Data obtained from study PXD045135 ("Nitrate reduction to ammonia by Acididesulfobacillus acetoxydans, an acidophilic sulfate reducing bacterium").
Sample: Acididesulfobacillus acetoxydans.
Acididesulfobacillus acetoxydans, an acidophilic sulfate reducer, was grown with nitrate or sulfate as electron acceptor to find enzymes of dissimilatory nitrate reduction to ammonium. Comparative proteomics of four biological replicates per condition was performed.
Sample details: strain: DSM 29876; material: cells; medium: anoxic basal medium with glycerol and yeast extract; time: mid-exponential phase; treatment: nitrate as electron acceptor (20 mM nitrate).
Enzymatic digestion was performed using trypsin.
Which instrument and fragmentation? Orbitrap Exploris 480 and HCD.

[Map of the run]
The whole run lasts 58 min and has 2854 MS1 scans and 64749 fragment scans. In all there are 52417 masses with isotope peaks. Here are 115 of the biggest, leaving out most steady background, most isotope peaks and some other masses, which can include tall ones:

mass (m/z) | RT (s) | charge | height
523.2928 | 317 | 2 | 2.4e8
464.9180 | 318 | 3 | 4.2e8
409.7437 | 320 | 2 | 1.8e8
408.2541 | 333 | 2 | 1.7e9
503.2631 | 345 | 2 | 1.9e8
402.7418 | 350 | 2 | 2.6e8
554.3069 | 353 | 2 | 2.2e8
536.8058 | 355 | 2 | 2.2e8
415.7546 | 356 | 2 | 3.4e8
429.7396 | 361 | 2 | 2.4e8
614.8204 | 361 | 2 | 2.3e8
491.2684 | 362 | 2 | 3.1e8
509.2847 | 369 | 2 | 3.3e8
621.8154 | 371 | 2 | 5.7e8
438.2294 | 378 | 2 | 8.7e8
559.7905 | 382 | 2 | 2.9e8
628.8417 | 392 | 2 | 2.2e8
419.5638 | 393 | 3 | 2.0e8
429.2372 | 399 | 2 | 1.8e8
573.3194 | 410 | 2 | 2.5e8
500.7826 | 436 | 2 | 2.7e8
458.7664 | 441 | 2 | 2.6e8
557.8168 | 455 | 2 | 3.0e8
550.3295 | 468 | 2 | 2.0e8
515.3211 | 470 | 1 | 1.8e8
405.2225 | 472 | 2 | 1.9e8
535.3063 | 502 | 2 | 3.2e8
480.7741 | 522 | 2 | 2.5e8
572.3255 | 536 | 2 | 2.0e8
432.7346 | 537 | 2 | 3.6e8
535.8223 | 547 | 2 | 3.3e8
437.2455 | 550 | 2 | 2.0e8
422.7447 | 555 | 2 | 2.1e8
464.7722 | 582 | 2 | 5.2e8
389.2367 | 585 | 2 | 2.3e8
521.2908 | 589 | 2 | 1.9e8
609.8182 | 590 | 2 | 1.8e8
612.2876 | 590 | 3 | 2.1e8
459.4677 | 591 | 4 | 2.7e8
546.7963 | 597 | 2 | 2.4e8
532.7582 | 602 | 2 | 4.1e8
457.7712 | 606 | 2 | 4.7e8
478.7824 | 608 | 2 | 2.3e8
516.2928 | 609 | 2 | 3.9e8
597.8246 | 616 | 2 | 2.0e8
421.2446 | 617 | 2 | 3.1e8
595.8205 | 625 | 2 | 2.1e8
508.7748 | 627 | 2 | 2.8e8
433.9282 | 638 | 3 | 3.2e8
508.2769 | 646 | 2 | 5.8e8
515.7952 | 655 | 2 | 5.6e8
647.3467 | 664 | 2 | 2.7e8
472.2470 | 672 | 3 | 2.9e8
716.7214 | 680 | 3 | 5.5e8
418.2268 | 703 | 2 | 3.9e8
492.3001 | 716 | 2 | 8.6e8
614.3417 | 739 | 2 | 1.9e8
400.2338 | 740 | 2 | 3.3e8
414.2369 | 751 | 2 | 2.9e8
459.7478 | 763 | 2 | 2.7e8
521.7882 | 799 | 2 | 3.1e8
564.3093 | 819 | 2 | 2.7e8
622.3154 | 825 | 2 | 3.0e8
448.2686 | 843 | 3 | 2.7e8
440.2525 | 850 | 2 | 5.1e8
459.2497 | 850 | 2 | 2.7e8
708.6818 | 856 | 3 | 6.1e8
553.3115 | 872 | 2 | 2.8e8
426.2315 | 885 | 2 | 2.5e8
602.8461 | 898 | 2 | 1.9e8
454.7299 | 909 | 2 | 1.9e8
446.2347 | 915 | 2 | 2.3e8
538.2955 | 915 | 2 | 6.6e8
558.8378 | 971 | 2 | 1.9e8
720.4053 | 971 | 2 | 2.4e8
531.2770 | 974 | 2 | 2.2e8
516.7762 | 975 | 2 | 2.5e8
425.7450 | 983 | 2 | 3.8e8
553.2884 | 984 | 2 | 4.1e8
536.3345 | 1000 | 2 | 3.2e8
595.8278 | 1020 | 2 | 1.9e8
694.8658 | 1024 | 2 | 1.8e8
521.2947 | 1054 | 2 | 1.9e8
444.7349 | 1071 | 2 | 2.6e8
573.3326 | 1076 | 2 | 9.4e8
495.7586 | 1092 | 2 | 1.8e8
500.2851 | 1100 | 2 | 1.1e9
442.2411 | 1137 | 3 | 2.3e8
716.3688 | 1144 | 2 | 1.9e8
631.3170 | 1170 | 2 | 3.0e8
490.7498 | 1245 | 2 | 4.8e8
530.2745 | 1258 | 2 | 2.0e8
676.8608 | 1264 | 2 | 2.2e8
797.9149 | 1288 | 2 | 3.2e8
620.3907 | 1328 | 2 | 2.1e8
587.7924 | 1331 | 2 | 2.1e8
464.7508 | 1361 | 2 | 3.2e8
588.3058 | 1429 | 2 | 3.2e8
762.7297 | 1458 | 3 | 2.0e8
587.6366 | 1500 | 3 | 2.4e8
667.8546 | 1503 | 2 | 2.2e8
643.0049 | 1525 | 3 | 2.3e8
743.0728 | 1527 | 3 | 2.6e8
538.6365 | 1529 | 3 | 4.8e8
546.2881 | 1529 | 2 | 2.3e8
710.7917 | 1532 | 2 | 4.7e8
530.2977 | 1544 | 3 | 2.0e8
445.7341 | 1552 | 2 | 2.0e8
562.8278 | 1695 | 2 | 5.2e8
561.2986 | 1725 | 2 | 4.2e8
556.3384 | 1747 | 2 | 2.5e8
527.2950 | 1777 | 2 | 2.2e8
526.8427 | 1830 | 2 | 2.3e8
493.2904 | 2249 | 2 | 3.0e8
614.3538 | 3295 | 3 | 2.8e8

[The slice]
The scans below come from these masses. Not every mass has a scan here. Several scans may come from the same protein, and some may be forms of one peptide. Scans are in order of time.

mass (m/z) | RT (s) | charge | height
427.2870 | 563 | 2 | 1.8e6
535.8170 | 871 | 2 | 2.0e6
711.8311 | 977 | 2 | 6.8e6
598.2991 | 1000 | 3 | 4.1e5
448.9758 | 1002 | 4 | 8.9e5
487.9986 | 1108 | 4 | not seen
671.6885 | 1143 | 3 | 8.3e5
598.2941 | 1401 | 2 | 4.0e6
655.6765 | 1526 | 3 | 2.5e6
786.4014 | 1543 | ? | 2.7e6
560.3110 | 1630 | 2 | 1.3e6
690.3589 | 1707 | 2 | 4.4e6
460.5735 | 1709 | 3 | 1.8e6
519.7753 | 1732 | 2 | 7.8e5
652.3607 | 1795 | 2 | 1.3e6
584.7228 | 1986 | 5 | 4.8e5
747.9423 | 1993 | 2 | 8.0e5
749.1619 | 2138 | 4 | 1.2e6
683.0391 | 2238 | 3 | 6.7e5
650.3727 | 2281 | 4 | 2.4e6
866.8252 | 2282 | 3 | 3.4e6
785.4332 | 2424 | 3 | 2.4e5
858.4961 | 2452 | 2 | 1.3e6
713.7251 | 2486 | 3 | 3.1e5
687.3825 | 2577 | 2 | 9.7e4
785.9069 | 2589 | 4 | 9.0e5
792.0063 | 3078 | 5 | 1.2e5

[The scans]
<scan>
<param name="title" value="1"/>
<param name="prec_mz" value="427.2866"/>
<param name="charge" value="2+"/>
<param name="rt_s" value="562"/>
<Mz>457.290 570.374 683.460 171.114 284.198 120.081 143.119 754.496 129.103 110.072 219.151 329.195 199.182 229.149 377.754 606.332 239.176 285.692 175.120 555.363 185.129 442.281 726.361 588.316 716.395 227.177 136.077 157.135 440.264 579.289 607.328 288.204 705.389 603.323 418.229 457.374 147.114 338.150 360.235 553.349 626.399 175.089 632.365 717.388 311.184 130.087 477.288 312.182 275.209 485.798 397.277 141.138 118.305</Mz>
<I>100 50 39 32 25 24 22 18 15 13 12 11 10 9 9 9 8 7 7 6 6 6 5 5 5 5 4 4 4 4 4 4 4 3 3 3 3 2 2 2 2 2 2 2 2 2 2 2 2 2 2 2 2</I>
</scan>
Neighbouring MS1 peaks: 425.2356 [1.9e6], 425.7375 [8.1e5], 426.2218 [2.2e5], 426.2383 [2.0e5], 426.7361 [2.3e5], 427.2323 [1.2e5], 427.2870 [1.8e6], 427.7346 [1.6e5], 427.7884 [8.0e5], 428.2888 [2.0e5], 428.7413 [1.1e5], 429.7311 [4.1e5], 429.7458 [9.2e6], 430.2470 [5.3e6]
Candidate peptides:
#1 VAILPGRK (secure)
Protein: Small ribosomal subunit biogenesis GTPase RsgA (rsgA, A0A8S0X0T0)
Fragment matches: 147.114 [y1], 360.235 [y3], 457.290 [y4], 229.149 [y4 2+], 570.374 [y5], 285.692 [y5 2+], 683.460 [y6], 754.496 [y7], 377.754 [y7 2+], 171.114 [b2], 284.198 [b3], 129.103 [y1-H2O], 130.087 [y1-NH3], 440.264 [y4-NH3], 553.349 [y5-NH3], 143.119 [a2], 157.135 [int. AI-CO], 185.129 [int. AI], 199.182 [int. IL-CO], 227.177 [int. IL], 311.184 [int. PGR]

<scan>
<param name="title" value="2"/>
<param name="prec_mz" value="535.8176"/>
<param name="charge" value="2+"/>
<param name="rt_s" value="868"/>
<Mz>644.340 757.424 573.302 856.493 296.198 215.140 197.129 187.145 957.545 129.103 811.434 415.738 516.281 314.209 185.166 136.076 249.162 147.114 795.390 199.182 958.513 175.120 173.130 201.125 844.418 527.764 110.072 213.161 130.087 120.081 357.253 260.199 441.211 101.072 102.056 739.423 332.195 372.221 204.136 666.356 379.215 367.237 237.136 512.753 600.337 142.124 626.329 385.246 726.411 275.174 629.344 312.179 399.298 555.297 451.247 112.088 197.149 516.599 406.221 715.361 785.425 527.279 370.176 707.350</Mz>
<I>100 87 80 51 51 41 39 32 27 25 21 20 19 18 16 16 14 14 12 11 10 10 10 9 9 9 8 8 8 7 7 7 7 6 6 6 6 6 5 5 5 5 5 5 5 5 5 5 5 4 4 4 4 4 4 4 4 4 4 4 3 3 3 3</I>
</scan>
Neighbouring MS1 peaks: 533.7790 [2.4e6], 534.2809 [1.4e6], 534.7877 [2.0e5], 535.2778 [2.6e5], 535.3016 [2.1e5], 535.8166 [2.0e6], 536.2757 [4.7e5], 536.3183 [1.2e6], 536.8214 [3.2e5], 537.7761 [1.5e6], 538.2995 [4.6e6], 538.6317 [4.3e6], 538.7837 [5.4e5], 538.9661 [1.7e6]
Candidate peptides:
#1 ITVLAGPSGAGK (secure)
Protein: Small ribosomal subunit biogenesis GTPase RsgA (rsgA, A0A8S0X0T0)
Fragment matches: 147.114 [y1], 204.136 [y2], 275.174 [y3], 332.195 [y4], 516.281 [y6], 573.302 [y7], 644.340 [y8], 757.424 [y9], 379.215 [y9 2+], 856.493 [y10], 957.545 [y11], 215.140 [b2], 314.209 [b3], 129.103 [y1-H2O], 130.087 [y1-NH3], 555.297 [y7-H2O], 626.329 [y8-H2O], 197.129 [b2-H2O], 296.198 [b3-H2O], 187.145 [a2], 173.130 [int. TV-CO], 185.166 [int. VL-CO], 201.125 [int. TV], 213.161 [int. VL], 370.176 [int. PSGAG], 385.246 [int. TVLA]

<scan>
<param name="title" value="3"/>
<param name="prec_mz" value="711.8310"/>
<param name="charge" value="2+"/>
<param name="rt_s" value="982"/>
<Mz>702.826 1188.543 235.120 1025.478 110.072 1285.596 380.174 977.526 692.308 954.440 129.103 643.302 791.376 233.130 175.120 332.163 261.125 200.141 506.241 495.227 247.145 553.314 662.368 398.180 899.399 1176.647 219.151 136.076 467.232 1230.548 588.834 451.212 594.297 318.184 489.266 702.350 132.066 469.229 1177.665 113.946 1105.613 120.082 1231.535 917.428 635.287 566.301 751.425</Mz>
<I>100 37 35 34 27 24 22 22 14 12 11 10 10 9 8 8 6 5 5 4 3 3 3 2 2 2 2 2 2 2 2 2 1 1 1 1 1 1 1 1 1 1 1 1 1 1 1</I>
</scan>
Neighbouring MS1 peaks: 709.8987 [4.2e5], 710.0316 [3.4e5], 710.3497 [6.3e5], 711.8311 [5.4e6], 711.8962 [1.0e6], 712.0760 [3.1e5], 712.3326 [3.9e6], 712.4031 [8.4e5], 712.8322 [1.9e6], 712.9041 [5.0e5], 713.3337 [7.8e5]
Candidate peptides:
#1 HPYAYVGEMAER (secure)
Protein: Glycerol-3-phosphate dehydrogenase (DEACI_1302, A0A8S0W7E1)
Fragment matches: 175.120 [y1], 506.241 [y4], 635.287 [y5], 692.308 [y6], 791.376 [y7], 954.440 [y8], 1025.478 [y9], 1188.543 [y10], 1285.596 [y11], 643.302 [y11 2+], 235.120 [b2], 398.180 [b3], 917.428 [b8], 380.174 [b3-H2O], 451.212 [b4-H2O], 702.826 [precursor-H2O 2+], 233.130 [int. PY-CO], 261.125 [int. PY], 332.163 [int. PYA], 495.227 [int. PYAY], 594.297 [int. PYAYV], 110.072 [immonium H], 136.076 [immonium Y]

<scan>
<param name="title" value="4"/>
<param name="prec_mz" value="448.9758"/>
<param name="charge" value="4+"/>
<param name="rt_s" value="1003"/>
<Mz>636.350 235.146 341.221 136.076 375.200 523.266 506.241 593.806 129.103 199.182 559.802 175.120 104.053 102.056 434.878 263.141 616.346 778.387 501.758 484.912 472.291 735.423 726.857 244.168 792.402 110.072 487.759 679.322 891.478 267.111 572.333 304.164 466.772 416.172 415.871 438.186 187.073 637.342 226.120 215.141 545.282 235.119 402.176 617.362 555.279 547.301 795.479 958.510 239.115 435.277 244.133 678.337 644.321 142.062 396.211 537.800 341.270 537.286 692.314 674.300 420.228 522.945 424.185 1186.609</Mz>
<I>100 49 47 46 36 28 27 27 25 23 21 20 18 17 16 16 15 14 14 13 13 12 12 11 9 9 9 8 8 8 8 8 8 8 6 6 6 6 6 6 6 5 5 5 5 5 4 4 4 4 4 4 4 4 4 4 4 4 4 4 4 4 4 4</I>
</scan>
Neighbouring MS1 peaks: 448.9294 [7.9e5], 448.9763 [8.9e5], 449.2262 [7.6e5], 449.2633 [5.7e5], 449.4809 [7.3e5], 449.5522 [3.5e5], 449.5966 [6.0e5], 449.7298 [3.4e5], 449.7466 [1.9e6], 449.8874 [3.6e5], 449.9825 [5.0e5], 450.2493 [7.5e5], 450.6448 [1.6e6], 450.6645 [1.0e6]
Against scan 3, this peptide measures about 370.23 Da heavier. Shared peaks include that scan's y1, y4 and y6.
Candidate peptides:
#1 LEKHPYAYVGEMAER (secure)
Protein: Glycerol-3-phosphate dehydrogenase (DEACI_1302, A0A8S0W7E1)
Fragment matches: 175.120 [y1], 304.164 [y2], 375.200 [y3], 506.241 [y4], 692.314 [y6], 420.228 [b7 2+], 501.758 [b8 2+], 644.321 [b11 2+], 674.300 [y6-H2O], 215.141 [a2], 102.056 [immonium E], 104.053 [immonium M], 110.072 [immonium H], 136.076 [immonium Y]

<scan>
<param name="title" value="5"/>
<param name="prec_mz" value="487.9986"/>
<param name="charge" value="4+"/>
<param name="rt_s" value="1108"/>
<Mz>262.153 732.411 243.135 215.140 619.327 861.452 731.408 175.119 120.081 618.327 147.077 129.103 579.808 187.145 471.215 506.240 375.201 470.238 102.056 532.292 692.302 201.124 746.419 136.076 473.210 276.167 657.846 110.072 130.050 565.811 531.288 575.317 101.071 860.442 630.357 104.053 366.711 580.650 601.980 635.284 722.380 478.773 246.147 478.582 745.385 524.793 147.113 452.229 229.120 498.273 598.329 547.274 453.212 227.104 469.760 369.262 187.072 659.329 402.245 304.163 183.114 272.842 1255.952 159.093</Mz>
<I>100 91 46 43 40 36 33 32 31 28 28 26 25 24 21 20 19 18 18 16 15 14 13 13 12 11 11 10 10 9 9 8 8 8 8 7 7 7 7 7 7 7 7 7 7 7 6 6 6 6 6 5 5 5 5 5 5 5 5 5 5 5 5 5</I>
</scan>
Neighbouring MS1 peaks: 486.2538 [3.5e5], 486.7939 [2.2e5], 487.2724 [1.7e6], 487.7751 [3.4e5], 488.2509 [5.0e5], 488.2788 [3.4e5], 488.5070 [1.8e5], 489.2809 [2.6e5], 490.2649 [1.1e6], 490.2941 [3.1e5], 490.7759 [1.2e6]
Against scan 4, this peptide measures about 156.09 Da heavier. Shared peaks include scan 4's y1, y2, y3, y4 and y6. Moved by the same mass, divided by the ion's charge: scan 4's b7 2+ to 498.273 (b8 2+ here), b8 2+ to 579.808 (b9 2+ here), b11 2+ to 722.380 (b12 2+ here).
Candidate peptides:
#1 RLEKHPYAYVGEMAER (secure)
Protein: Glycerol-3-phosphate dehydrogenase (DEACI_1302, A0A8S0W7E1)
Fragment matches: 175.119 [y1], 304.163 [y2], 375.201 [y3], 506.240 [y4], 635.284 [y5], 692.302 [y6], 498.273 [b8 2+], 579.808 [b9 2+], 657.846 [b11 2+], 722.380 [b12 2+], 102.056 [immonium E], 104.053 [immonium M], 110.072 [immonium H], 136.076 [immonium Y]

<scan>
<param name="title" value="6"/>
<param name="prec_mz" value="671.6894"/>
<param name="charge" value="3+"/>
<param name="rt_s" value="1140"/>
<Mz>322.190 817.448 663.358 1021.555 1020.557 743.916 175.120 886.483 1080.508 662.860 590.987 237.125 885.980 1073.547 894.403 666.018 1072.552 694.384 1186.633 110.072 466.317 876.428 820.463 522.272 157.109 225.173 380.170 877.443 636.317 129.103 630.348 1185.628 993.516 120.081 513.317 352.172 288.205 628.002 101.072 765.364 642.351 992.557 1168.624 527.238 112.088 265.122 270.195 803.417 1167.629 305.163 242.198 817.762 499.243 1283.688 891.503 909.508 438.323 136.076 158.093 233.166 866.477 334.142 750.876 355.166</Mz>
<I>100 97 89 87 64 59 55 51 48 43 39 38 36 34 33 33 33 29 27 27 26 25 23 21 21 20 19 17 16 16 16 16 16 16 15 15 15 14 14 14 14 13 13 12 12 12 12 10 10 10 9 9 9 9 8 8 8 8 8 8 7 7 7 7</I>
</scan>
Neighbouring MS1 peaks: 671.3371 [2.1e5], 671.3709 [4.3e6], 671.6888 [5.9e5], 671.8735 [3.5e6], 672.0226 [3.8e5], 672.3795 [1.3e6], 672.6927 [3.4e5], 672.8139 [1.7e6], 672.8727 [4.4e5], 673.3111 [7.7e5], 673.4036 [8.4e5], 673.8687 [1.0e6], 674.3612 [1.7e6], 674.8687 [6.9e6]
Candidate peptides:
#1 GGQHFVQGYLQREPQIR (secure)
Protein: Adenylate cyclase (DEACI_1410, A0A8S0WFI8)
Fragment matches: 175.120 [y1], 288.205 [y2], 513.317 [y4], 630.348 [y10 2+], 694.384 [y11 2+], 743.916 [y12 2+], 817.448 [y13 2+], 885.980 [y14 2+], 590.987 [y14 3+], 380.170 [b4], 527.238 [b5], 750.876 [b13 2+], 157.109 [y1-H2O], 158.093 [y1-NH3], 352.172 [a4], 499.243 [a5], 666.018 [precursor-NH3 3+], 355.166 [int. EPQ], 101.072 [immonium Q], 110.072 [immonium H], 112.088 [immonium R-NH3], 120.081 [immonium F], 136.076 [immonium Y], 886.483 [y14 2+ isotope]
Likely also present: RLPVPQEAEFR (2+, m/z 671.37): 270.195 [b2], 322.190 [y2], 466.317 [b4], 522.272 [y4], 876.428 [y7], 1020.557 [b9], 1072.552 [y9], 1167.629 [b10], 1185.628 [y10]

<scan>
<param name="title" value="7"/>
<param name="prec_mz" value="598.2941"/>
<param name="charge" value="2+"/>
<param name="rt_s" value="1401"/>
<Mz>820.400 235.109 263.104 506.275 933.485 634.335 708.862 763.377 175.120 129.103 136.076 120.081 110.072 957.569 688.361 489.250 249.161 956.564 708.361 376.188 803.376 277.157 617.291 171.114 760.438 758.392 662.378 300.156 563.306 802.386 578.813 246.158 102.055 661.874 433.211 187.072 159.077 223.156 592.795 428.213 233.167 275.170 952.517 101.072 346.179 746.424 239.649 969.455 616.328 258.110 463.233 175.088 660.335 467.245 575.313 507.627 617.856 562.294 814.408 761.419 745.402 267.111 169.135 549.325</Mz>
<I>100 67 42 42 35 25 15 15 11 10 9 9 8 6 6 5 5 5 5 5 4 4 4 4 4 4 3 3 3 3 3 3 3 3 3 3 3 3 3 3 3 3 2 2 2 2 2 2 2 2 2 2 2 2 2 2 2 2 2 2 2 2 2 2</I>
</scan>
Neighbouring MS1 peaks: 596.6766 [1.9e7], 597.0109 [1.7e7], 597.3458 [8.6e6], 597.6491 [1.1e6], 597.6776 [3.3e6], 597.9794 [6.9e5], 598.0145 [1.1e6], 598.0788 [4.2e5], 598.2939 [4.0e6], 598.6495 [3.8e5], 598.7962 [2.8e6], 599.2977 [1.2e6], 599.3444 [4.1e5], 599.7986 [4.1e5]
Candidate peptides:
#1 DFLGEQPYAR (secure)
Protein: Glycerol-3-phosphate dehydrogenase (DEACI_1302, A0A8S0W7E1)
Fragment matches: 175.120 [y1], 246.158 [y2], 506.275 [y4], 634.335 [y5], 763.377 [y6], 820.400 [y7], 933.485 [y8], 467.245 [y8 2+], 263.104 [b2], 376.188 [b3], 433.211 [b4], 489.250 [y4-NH3], 802.386 [y7-H2O], 803.376 [y7-NH3], 235.109 [a2], 159.077 [int. GE-CO], 171.114 [int. LG], 187.072 [int. GE], 258.110 [int. EQ], 300.156 [int. LGE], 428.213 [int. LGEQ], 101.072 [immonium Q], 102.055 [immonium E], 120.081 [immonium F], 136.076 [immonium Y]

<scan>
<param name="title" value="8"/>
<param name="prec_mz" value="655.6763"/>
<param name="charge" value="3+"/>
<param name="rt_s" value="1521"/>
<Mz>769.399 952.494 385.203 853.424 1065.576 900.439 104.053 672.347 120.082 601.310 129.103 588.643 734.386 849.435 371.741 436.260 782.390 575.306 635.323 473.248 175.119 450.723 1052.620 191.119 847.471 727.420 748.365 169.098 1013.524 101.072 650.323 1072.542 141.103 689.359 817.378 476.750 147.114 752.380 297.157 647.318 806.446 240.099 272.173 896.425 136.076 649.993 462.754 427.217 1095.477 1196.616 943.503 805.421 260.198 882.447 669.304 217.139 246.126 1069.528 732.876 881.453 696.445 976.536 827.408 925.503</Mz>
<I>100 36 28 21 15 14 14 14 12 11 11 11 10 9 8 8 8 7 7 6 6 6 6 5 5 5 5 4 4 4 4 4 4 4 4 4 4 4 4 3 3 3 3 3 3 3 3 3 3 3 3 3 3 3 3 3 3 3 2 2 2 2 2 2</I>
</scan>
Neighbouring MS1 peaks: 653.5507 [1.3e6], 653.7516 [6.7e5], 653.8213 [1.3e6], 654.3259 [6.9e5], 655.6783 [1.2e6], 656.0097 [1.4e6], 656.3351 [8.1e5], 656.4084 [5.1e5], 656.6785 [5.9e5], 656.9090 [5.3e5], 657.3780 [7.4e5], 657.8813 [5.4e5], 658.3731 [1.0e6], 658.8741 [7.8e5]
Candidate peptides:
#1 AFPEHSLAVIMPAQSNPR (secure)
Protein: NH(3)-dependent NAD(+) synthetase (nadE, A0A8S0XAR9)
Fragment matches: 175.119 [y1], 272.173 [y2], 473.248 [y4], 601.310 [y5], 672.347 [y6], 769.399 [y7], 385.203 [y7 2+], 900.439 [y8], 450.723 [y8 2+], 1013.524 [y9], 669.304 [b6], 782.390 [b7], 853.424 [b8], 427.217 [b8 2+], 952.494 [b9], 476.750 [b9 2+], 1065.576 [b10], 1196.616 [b11], 752.380 [y7-NH3], 191.119 [a2], 649.993 [precursor-NH3 3+], 141.103 [int. PA-CO], 169.098 [int. PA], 297.157 [int. PAQ], 101.072 [immonium Q], 104.053 [immonium M], 120.082 [immonium F], 650.323 [precursor-NH3 3+ isotope]

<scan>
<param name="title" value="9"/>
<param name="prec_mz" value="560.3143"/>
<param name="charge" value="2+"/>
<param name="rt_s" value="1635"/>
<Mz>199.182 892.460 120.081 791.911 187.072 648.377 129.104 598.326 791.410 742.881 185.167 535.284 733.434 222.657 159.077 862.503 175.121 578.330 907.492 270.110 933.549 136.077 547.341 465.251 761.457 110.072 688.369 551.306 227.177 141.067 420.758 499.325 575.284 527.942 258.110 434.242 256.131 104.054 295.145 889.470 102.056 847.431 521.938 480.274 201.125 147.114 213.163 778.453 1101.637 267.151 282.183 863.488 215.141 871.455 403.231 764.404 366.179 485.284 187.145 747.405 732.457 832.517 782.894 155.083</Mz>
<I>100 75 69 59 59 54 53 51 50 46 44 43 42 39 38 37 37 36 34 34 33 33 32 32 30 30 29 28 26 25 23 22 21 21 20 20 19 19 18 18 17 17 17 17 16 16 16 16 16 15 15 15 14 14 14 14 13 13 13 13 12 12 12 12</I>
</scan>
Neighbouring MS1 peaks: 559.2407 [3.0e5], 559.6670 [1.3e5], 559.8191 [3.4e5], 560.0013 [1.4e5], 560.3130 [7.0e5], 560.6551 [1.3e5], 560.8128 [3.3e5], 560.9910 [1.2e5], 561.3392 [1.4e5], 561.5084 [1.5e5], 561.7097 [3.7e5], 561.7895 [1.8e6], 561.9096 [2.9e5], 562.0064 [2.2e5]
Candidate peptides:
#1 GEATLLTWTK (probable)
Protein: DUF35 OB-fold domain (DEACI_1606, A0A8S0VWJ8)
Fragment matches: 147.114 [y1], 434.242 [y3], 535.284 [y4], 648.377 [y5], 761.457 [y6], 862.503 [y7], 933.549 [y8], 187.072 [b2], 258.110 [b3], 129.104 [y1-H2O], 159.077 [a2], 551.306 [precursor-H2O 2+], 102.056 [immonium E]

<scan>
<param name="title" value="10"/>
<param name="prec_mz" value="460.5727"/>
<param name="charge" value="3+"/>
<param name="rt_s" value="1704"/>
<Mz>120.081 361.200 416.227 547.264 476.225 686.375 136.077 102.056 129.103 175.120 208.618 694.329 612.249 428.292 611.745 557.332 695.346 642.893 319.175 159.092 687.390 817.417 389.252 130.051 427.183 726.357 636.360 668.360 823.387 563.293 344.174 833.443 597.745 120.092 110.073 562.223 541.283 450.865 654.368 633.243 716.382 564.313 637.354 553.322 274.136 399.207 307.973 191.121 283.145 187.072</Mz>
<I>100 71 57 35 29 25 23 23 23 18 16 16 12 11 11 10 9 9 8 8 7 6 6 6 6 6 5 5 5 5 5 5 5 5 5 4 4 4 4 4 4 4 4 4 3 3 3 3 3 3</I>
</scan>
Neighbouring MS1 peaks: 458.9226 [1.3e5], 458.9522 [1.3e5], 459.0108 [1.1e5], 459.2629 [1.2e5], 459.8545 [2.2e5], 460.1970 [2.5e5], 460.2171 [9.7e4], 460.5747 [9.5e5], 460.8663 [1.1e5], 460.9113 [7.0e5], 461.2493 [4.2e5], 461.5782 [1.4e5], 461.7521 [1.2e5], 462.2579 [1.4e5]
Candidate peptides:
#1 KLSVEEFADWR (secure)
Protein: Glycerol-3-phosphate dehydrogenase (DEACI_1302, A0A8S0W7E1)
Fragment matches: 175.120 [y1], 361.200 [y2], 476.225 [y3], 547.264 [y4], 274.136 [y4 2+], 694.329 [y5], 428.292 [b4], 557.332 [b5], 686.375 [b6], 833.443 [b7], 344.174 [y2-NH3], 668.360 [b6-H2O], 187.072 [int. AD], 102.056 [immonium E], 120.081 [immonium F], 159.092 [immonium W]

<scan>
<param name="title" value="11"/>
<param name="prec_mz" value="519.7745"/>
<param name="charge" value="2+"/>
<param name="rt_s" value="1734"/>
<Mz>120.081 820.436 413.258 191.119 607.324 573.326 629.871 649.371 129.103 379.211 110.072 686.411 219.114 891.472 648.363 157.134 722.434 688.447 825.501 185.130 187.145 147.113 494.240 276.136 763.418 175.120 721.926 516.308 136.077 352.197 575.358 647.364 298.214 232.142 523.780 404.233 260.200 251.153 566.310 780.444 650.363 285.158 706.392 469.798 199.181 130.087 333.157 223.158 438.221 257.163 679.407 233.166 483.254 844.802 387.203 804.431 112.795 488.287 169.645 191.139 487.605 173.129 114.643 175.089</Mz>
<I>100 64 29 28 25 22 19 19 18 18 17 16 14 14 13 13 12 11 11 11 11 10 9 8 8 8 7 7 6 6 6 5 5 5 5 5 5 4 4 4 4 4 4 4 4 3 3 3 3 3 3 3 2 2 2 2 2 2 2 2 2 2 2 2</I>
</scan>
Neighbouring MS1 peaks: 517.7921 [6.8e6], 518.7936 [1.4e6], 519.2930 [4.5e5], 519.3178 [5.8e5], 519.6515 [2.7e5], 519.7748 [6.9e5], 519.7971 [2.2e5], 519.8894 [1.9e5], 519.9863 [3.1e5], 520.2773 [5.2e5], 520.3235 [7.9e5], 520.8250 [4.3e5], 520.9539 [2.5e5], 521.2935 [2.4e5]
Candidate peptides:
#1 FAGGVLDFGR (secure)
Protein: Glycerol-3-phosphate dehydrogenase (DEACI_1302, A0A8S0W7E1)
Fragment matches: 175.120 [y1], 232.142 [y2], 379.211 [y3], 494.240 [y4], 607.324 [y5], 706.392 [y6], 763.418 [y7], 820.436 [y8], 891.472 [y9], 219.114 [b2], 276.136 [b3], 333.157 [b4], 191.119 [a2], 285.158 [int. AGGV], 120.081 [immonium F]

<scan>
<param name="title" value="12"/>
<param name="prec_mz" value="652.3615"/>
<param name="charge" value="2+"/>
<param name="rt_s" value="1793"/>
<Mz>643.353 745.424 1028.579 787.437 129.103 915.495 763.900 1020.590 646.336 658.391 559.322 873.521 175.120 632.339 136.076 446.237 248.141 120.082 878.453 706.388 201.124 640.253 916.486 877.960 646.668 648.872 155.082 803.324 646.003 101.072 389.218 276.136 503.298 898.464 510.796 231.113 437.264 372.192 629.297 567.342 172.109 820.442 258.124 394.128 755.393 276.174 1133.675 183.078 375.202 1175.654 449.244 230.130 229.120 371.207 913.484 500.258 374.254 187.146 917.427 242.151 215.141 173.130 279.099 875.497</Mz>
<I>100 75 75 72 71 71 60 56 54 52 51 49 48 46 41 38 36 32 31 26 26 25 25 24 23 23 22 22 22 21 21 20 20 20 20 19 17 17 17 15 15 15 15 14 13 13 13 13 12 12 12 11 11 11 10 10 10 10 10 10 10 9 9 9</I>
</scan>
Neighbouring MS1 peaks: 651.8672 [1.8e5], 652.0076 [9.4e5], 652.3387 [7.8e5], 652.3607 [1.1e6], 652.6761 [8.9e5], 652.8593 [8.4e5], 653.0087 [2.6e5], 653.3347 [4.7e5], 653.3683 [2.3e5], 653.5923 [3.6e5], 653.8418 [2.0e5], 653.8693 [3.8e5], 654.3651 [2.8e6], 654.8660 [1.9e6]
Candidate peptides:
#1 QFLQEVIAAER (secure)
Protein: Small ribosomal subunit biogenesis GTPase RsgA (rsgA, A0A8S0X0T0)
Fragment matches: 175.120 [y1], 375.202 [y3], 446.237 [y4], 559.322 [y5], 658.391 [y6], 787.437 [y7], 915.495 [y8], 1028.579 [y9], 1175.654 [y10], 276.136 [b2], 389.218 [b3], 898.464 [y8-NH3], 449.244 [y8-H2O 2+], 258.124 [b2-H2O], 371.207 [b3-H2O], 372.192 [b3-NH3], 500.258 [b4-NH3], 629.297 [b5-NH3], 101.072 [a1], 248.141 [a2], 643.353 [precursor-H2O 2+], 201.124 [int. EV-CO], 229.120 [int. EV], 242.151 [int. LQ], 120.082 [immonium F]
Likely also present: QADLDDYLFKLEEAKR (3+, m/z 652.01): 374.254 [y3], 503.298 [y4], 632.339 [y5], 745.424 [y6], 873.521 [y7], 1020.590 [y8], 1133.675 [y9]

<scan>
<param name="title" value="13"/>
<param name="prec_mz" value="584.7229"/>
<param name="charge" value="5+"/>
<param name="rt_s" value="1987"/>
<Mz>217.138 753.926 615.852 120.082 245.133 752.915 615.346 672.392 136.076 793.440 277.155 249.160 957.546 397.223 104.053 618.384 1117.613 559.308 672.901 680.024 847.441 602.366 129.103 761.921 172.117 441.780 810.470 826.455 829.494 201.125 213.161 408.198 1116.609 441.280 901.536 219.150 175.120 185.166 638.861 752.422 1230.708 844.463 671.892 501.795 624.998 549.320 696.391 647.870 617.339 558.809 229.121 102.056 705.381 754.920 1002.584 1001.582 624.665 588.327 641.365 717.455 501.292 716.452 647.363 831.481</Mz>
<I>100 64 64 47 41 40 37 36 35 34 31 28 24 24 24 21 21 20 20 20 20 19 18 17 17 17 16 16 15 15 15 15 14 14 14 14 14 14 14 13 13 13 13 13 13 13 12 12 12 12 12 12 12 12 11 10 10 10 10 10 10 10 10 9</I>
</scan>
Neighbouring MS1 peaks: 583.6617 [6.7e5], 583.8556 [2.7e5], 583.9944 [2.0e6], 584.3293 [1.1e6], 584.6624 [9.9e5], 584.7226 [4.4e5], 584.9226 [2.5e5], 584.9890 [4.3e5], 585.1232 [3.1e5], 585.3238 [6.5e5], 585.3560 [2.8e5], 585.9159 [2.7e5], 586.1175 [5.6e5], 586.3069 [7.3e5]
Candidate peptides: no peptide assigned

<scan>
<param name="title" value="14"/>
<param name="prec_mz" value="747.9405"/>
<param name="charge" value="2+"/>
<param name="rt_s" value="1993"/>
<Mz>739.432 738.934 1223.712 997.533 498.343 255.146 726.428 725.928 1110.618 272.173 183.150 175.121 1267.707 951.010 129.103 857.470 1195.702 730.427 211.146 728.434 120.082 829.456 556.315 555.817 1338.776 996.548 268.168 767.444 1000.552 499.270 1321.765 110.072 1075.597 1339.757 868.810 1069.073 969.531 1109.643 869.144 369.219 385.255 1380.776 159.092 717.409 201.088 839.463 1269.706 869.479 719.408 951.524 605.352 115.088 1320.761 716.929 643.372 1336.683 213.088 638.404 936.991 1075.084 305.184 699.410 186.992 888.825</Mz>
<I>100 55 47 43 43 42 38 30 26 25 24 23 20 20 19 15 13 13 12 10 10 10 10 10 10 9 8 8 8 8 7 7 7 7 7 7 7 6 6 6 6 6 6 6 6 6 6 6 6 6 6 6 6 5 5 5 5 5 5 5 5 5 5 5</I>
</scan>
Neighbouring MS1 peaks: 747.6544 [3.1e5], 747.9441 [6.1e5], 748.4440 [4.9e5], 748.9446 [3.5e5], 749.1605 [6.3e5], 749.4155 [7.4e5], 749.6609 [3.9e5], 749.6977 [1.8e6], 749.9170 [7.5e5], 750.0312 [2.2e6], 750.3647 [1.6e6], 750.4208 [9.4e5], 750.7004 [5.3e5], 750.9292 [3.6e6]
Candidate peptides:
#1 PLGTLRETELLPR (secure)
Protein: Glycerol-3-phosphate dehydrogenase (DEACI_1302, A0A8S0W7E1)
Fragment matches: 175.121 [y1], 272.173 [y2], 385.255 [y3], 498.343 [y4], 728.434 [y6], 857.470 [y7], 699.410 [y12 2+], 211.146 [b2], 268.168 [b3], 369.219 [b4], 638.404 [b6], 767.444 [b7], 997.533 [b9], 499.270 [b9 2+], 1110.618 [b10], 555.817 [b10 2+], 1223.712 [b11], 1320.761 [b12], 255.146 [y2-NH3], 839.463 [y7-H2O], 996.548 [y8-NH3], 1109.643 [y9-NH3], 605.352 [y10-H2O 2+], 1267.707 [y11-NH3], 1380.776 [y12-NH3], 183.150 [a2], 738.934 [precursor-H2O 2+], 739.432 [precursor-NH3 2+], 556.315 [b10 2+ isotope], 1321.765 [b12 isotope]

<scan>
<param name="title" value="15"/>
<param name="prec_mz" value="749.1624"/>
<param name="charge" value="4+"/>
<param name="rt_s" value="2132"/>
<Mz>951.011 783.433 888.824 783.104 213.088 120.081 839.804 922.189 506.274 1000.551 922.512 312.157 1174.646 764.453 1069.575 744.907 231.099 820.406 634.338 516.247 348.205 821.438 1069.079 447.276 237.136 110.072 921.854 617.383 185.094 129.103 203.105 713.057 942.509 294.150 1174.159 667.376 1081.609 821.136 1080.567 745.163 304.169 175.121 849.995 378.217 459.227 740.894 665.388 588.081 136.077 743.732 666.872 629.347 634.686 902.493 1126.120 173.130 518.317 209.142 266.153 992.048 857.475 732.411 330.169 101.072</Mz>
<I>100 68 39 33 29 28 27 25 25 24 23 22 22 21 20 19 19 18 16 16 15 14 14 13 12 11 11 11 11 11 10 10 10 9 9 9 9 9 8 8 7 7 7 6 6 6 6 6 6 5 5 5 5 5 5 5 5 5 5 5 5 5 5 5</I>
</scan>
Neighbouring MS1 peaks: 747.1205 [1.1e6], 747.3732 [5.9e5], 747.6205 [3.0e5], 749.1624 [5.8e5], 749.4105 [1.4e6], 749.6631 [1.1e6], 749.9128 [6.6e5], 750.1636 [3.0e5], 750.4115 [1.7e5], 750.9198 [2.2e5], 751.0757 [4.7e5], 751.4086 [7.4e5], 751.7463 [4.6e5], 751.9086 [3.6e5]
Compared with scan 7, this peptide measures about 1798.05 Da heavier. The peaks in common include that scan's y1, y4, y5 and y7.
Candidate peptides:
#1 ETVFGLPLHVPPLRGGKDFLGEQPYAR (secure)
Protein: Glycerol-3-phosphate dehydrogenase (DEACI_1302, A0A8S0W7E1)
Fragment matches: 175.121 [y1], 506.274 [y4], 634.338 [y5], 820.406 [y7], 1080.567 [y9], 902.493 [y16 2+], 951.011 [y17 2+], 1000.551 [y18 2+], 667.376 [y18 3+], 1069.079 [y19 2+], 713.057 [y19 3+], 1174.159 [y21 2+], 783.104 [y21 3+], 839.804 [y23 3+], 888.824 [y24 3+], 666.872 [y24 4+], 921.854 [y25 3+], 231.099 [b2], 330.169 [b3], 857.475 [b8], 942.509 [y17-NH3 2+], 992.048 [y18-NH3 2+], 213.088 [b2-H2O], 312.157 [b3-H2O], 459.227 [b4-H2O], 516.247 [b5-H2O], 203.105 [a2], 744.907 [precursor-NH3 4+], 209.142 [int. HV-CO], 237.136 [int. HV], 304.169 [int. VFG], 348.205 [int. PLH], 447.276 [int. PLHV], 101.072 [immonium Q], 110.072 [immonium H], 120.081 [immonium F], 136.077 [immonium Y], 745.163 [precursor-NH3 4+ isotope], 783.433 [y21 3+ isotope], 922.189 [y25 3+ isotope], 1069.575 [y19 2+ isotope]

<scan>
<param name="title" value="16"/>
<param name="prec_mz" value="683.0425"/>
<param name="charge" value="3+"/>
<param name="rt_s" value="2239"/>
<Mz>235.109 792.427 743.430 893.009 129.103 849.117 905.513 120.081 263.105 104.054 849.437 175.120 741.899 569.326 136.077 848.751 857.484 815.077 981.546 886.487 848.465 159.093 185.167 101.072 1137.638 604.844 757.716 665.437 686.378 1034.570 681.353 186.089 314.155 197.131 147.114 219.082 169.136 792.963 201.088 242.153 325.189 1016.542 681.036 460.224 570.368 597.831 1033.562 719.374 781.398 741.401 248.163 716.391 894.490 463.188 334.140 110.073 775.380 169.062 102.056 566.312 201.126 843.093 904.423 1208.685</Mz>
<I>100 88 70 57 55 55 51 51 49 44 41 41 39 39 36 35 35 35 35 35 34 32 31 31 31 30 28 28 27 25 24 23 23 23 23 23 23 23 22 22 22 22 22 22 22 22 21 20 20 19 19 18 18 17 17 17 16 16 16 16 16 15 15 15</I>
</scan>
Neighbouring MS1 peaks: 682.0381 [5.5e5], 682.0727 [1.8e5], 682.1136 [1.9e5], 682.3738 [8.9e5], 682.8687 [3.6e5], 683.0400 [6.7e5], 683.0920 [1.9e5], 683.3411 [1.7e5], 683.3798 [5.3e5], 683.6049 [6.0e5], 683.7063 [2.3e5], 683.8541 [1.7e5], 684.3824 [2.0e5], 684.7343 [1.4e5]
Candidate peptides:
#1 DFAEVPLRGEATLLTWTK (probable)
Protein: DUF35 OB-fold domain (DEACI_1606, A0A8S0VWJ8)
Fragment matches: 147.114 [y1], 248.163 [y2], 743.430 [y13 2+], 792.963 [y14 2+], 857.484 [y15 2+], 893.009 [y16 2+], 263.105 [b2], 334.140 [b3], 463.188 [b4], 129.103 [y1-H2O], 235.109 [a2], 102.056 [immonium E], 120.081 [immonium F], 159.093 [immonium W]
Likely also present: VIDFGGWEMPVQYAGVIEEHKAVR (4+, m/z 683.35): 175.120 [y1], 775.380 [b7], 904.423 [b8], 1137.638 [y10], 1208.685 [y11]

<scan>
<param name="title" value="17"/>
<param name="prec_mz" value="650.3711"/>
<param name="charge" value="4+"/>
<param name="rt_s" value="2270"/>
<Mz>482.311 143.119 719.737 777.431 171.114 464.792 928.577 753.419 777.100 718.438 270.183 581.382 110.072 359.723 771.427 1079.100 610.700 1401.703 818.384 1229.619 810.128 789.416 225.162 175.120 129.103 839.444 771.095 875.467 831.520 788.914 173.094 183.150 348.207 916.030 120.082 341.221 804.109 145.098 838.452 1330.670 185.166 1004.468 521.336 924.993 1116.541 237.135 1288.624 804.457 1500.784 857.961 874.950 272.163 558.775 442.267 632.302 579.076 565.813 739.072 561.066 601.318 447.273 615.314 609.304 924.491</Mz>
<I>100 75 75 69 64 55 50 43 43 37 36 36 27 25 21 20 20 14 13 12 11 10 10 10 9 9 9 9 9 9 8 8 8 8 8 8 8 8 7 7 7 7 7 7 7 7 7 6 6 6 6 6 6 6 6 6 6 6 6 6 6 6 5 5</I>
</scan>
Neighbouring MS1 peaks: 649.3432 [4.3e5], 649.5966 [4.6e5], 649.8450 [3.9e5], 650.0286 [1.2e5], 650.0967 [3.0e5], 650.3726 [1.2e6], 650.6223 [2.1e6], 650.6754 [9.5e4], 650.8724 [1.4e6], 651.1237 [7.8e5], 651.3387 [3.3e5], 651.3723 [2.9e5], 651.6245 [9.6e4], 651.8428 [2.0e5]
Candidate peptides:
#1 GLVATPDDVRETVFGLPLHVPPLR (secure)
Protein: Glycerol-3-phosphate dehydrogenase (DEACI_1302, A0A8S0W7E1)
Fragment matches: 175.120 [y1], 482.311 [y4], 581.382 [y5], 718.438 [y6], 359.723 [y6 2+], 831.520 [y7], 928.577 [y8], 464.792 [y8 2+], 521.336 [y9 2+], 610.700 [y16 3+], 1079.100 [y19 2+], 719.737 [y19 3+], 753.419 [y20 3+], 777.100 [y21 3+], 810.128 [y22 3+], 171.114 [b2], 270.183 [b3], 341.221 [b4], 442.267 [b5], 1500.784 [b14], 771.095 [b22 3+], 875.467 [b17-H2O 2+], 143.119 [a2], 145.098 [int. AT-CO], 173.094 [int. AT], 237.135 [int. HV], 272.163 [int. VAT], 348.207 [int. PLH], 447.273 [int. PLHV], 110.072 [immonium H], 120.082 [immonium F], 771.427 [b22 3+ isotope], 777.431 [y21 3+ isotope]

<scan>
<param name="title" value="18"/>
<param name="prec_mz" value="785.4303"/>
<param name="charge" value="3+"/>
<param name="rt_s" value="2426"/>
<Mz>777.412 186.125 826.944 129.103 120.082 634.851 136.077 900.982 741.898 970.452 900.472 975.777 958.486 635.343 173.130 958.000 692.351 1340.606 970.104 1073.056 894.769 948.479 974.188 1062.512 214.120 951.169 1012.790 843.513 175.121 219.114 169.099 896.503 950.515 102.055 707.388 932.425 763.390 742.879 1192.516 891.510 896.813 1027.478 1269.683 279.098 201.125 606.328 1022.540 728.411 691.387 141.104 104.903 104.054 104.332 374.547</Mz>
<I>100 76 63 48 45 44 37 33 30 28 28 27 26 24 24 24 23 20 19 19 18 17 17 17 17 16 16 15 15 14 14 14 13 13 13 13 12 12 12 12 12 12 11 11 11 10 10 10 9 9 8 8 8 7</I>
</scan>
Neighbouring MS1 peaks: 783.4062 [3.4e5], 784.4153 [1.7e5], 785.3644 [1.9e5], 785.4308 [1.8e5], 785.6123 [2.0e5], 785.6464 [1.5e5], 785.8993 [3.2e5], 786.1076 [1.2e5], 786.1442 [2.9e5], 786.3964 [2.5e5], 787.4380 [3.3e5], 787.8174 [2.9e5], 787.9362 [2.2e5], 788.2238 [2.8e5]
Candidate peptides:
#1 SKGKETALTAETFVLATGGFLGR (probable)
Protein: Glycerol-3-phosphate dehydrogenase (DEACI_1302, A0A8S0W7E1)
Fragment matches: 175.121 [y1], 606.328 [y6], 707.388 [y7], 891.510 [y9], 826.944 [y16 2+], 201.125 [b4 2+], 102.055 [immonium E], 120.082 [immonium F]

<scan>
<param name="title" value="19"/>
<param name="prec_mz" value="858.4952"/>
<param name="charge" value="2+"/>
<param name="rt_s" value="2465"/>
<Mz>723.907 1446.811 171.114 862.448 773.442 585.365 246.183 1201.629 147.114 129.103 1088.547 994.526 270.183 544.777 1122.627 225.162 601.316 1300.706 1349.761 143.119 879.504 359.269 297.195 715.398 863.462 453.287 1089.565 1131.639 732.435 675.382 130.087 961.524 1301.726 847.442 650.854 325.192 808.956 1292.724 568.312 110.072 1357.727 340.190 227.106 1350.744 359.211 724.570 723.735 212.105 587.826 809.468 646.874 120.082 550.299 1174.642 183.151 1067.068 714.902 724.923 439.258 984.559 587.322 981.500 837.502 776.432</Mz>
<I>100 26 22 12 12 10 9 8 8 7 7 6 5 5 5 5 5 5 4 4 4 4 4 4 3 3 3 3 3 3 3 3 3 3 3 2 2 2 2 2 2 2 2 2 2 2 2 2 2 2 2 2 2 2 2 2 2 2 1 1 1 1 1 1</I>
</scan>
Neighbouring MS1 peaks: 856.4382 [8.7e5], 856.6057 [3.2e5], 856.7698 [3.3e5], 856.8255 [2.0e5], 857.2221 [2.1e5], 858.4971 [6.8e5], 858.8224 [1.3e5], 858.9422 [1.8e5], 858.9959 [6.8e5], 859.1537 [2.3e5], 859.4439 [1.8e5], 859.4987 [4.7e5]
Candidate peptides:
#1 VAVPGGLKDFFPEIVK (secure)
Protein: Glycerol-3-phosphate dehydrogenase (DEACI_1302, A0A8S0W7E1)
Fragment matches: 147.114 [y1], 246.183 [y2], 359.269 [y3], 585.365 [y5], 732.435 [y6], 879.504 [y7], 994.526 [y8], 1122.627 [y9], 1292.724 [y11], 646.874 [y11 2+], 1349.761 [y12], 675.382 [y12 2+], 1446.811 [y13], 723.907 [y13 2+], 773.442 [y14 2+], 808.956 [y15 2+], 171.114 [b2], 270.183 [b3], 984.559 [b10], 1131.639 [b11], 1357.727 [b13], 129.103 [y1-H2O], 130.087 [y1-NH3], 714.902 [y13-H2O 2+], 776.432 [b15-H2O 2+], 143.119 [a2], 212.105 [int. PGG], 227.106 [int. PE], 325.192 [int. AVPG], 340.190 [int. PEI], 439.258 [int. PEIV], 453.287 [int. PGGLK], 568.312 [int. PGGLKD], 120.082 [immonium F]

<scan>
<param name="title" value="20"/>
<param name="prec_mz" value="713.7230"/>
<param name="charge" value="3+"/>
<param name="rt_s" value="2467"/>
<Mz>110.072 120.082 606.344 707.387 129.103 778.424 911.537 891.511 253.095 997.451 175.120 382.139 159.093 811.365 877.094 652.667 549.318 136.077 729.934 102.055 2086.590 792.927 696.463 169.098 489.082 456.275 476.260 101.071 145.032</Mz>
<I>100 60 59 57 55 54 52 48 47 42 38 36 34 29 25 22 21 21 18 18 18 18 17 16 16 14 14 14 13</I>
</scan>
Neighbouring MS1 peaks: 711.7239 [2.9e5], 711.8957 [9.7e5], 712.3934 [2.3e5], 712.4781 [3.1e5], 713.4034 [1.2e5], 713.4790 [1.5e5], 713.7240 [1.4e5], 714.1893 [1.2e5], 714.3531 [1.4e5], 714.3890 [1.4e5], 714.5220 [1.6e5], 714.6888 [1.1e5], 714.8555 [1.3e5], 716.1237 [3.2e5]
Compared with scan 18, this peptide measures about 215.12 Da lighter. Shared peaks include that scan's y1, y7 and y9.
Candidate peptides:
#1 GKETALTAETFVLATGGFLGR (probable)
Protein: Glycerol-3-phosphate dehydrogenase (DEACI_1302, A0A8S0W7E1)
Fragment matches: 175.120 [y1], 549.318 [y5], 606.344 [y6], 707.387 [y7], 778.424 [y8], 891.511 [y9], 169.098 [b2-NH3], 102.055 [immonium E], 120.082 [immonium F]

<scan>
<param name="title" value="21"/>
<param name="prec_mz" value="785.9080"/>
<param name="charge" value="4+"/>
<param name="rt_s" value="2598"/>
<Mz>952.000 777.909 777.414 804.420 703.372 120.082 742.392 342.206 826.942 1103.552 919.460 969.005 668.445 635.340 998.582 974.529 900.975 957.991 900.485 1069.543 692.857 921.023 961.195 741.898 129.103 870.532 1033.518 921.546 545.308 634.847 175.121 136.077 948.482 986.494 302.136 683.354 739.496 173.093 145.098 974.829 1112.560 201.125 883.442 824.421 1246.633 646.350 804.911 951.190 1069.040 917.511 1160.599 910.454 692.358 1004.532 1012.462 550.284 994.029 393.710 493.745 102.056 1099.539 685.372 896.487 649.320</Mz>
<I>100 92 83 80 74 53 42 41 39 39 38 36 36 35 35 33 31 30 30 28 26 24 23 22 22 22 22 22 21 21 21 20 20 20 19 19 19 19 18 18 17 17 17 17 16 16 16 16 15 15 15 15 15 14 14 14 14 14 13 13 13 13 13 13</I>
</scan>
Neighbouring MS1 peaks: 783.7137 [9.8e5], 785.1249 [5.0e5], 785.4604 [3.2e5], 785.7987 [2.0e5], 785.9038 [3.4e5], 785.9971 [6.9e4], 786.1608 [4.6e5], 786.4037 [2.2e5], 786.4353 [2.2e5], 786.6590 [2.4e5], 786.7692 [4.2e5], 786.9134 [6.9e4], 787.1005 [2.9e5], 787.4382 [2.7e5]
Candidate peptides:
#1 TAEVELDEAHRLIMTQVEASLTGTGLEAR (probable)
Protein: NH(3)-dependent NAD(+) synthetase (nadE, A0A8S0XAR9)
Fragment matches: 175.121 [y1], 545.308 [y5], 646.350 [y6], 703.372 [y7], 804.420 [y8], 917.511 [y9], 1004.532 [y10], 173.093 [b2], 302.136 [b3], 804.911 [b14 2+], 919.460 [b16 2+], 969.005 [b17 2+], 1033.518 [b18 2+], 1069.040 [b19 2+], 1112.560 [b20 2+], 685.372 [y7-H2O], 393.710 [y8-H2O 2+], 900.485 [y9-NH3], 910.454 [b16-H2O 2+], 1103.552 [b20-H2O 2+], 1160.599 [b21-NH3 2+], 145.098 [a2], 342.206 [int. VEL], 102.056 [immonium E], 1069.543 [b19 2+ isotope]

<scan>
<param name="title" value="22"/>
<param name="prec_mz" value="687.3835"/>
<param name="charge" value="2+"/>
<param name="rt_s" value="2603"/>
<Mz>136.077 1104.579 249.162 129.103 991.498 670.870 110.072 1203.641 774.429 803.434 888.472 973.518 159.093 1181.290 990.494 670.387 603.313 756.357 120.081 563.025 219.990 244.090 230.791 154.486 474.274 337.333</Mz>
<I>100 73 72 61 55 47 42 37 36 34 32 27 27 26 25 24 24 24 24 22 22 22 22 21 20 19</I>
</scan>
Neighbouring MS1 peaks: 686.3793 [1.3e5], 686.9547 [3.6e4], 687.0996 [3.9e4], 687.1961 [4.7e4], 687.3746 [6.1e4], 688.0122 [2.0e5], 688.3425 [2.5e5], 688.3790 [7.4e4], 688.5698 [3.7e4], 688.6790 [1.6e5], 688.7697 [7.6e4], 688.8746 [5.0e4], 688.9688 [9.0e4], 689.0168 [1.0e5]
Candidate peptides: no confident match

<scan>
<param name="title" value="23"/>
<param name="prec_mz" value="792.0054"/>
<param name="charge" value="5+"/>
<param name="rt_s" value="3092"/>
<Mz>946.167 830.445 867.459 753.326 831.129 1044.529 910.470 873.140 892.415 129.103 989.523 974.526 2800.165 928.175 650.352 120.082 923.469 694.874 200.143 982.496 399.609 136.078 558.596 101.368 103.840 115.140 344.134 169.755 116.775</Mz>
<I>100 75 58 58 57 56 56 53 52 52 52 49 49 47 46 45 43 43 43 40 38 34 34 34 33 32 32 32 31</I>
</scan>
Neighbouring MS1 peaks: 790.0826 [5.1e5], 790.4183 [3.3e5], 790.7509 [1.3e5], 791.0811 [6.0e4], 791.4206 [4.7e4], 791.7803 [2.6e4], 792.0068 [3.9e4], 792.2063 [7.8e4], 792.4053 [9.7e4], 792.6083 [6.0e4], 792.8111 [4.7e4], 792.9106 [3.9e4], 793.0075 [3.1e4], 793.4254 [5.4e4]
Candidate peptides: not identified

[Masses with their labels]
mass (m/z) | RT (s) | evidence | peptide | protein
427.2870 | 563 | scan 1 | VAILPGRK | rsgA
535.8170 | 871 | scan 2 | ITVLAGPSGAGK | rsgA
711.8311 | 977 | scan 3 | HPYAYVGEMAER | Glycerol-3-phosphate dehydrogenase (A0A8S0W7E1)
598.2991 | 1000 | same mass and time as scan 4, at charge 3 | LEKHPYAYVGEMAER | Glycerol-3-phosphate dehydrogenase (A0A8S0W7E1)
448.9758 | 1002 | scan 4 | LEKHPYAYVGEMAER | Glycerol-3-phosphate dehydrogenase (A0A8S0W7E1)
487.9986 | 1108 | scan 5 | RLEKHPYAYVGEMAER | Glycerol-3-phosphate dehydrogenase (A0A8S0W7E1)
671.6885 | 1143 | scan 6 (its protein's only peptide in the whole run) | GGQHFVQGYLQREPQIR | Adenylate cyclase (A0A8S0WFI8) (rests on one peptide)
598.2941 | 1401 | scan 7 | DFLGEQPYAR | Glycerol-3-phosphate dehydrogenase (A0A8S0W7E1)
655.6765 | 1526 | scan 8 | AFPEHSLAVIMPAQSNPR | nadE
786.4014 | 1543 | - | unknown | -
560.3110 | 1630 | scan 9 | GEATLLTWTK | DUF35 OB-fold domain (A0A8S0VWJ8)
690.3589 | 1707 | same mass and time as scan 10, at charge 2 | KLSVEEFADWR | Glycerol-3-phosphate dehydrogenase (A0A8S0W7E1)
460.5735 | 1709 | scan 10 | KLSVEEFADWR | Glycerol-3-phosphate dehydrogenase (A0A8S0W7E1)
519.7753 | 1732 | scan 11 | FAGGVLDFGR | Glycerol-3-phosphate dehydrogenase (A0A8S0W7E1)
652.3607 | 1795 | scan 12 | QFLQEVIAAER | rsgA
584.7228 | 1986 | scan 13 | unknown | -
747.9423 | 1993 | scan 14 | PLGTLRETELLPR | Glycerol-3-phosphate dehydrogenase (A0A8S0W7E1)
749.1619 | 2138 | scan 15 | ETVFGLPLHVPPLRGGKDFLGEQPYAR | Glycerol-3-phosphate dehydrogenase (A0A8S0W7E1)
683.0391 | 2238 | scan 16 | DFAEVPLRGEATLLTWTK | DUF35 OB-fold domain (A0A8S0VWJ8)
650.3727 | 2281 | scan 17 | GLVATPDDVRETVFGLPLHVPPLR | Glycerol-3-phosphate dehydrogenase (A0A8S0W7E1)
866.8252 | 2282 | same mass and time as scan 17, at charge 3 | GLVATPDDVRETVFGLPLHVPPLR | Glycerol-3-phosphate dehydrogenase (A0A8S0W7E1)
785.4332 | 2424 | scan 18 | SKGKETALTAETFVLATGGFLGR | Glycerol-3-phosphate dehydrogenase (A0A8S0W7E1)
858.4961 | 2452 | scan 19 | VAVPGGLKDFFPEIVK | Glycerol-3-phosphate dehydrogenase (A0A8S0W7E1)
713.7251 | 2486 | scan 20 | GKETALTAETFVLATGGFLGR | Glycerol-3-phosphate dehydrogenase (A0A8S0W7E1)
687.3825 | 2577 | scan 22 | unknown | -
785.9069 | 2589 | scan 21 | TAEVELDEAHRLIMTQVEASLTGTGLEAR | nadE
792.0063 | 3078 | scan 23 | unknown | -

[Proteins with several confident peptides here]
- Scans 1, 2 and 12: 3 peptides of Small ribosomal subunit biogenesis GTPase RsgA (rsgA, A0A8S0X0T0). These scans cover residues 44-51, 158-169 and 278-288 of its 290 residues.
- Scans 3, 4, 5, 7, 10, 11, 14, 15, 17, 18, 19 and 20: 12 peptides of Glycerol-3-phosphate dehydrogenase (DEACI_1302, A0A8S0W7E1). These scans cover residues 39-48, 54-69, 94-106, 121-136, 152-162 and 279-338 of its 395 residues.
- Scans 8 and 21: 2 peptides of NH(3)-dependent NAD(+) synthetase (nadE, A0A8S0XAR9). These scans cover residues 50-67 and 83-111 of its 257 residues.
- Scans 9 and 16: 2 peptides of DUF35 OB-fold domain (DEACI_1606, A0A8S0VWJ8). These scans cover residues 31-48 of its 113 residues.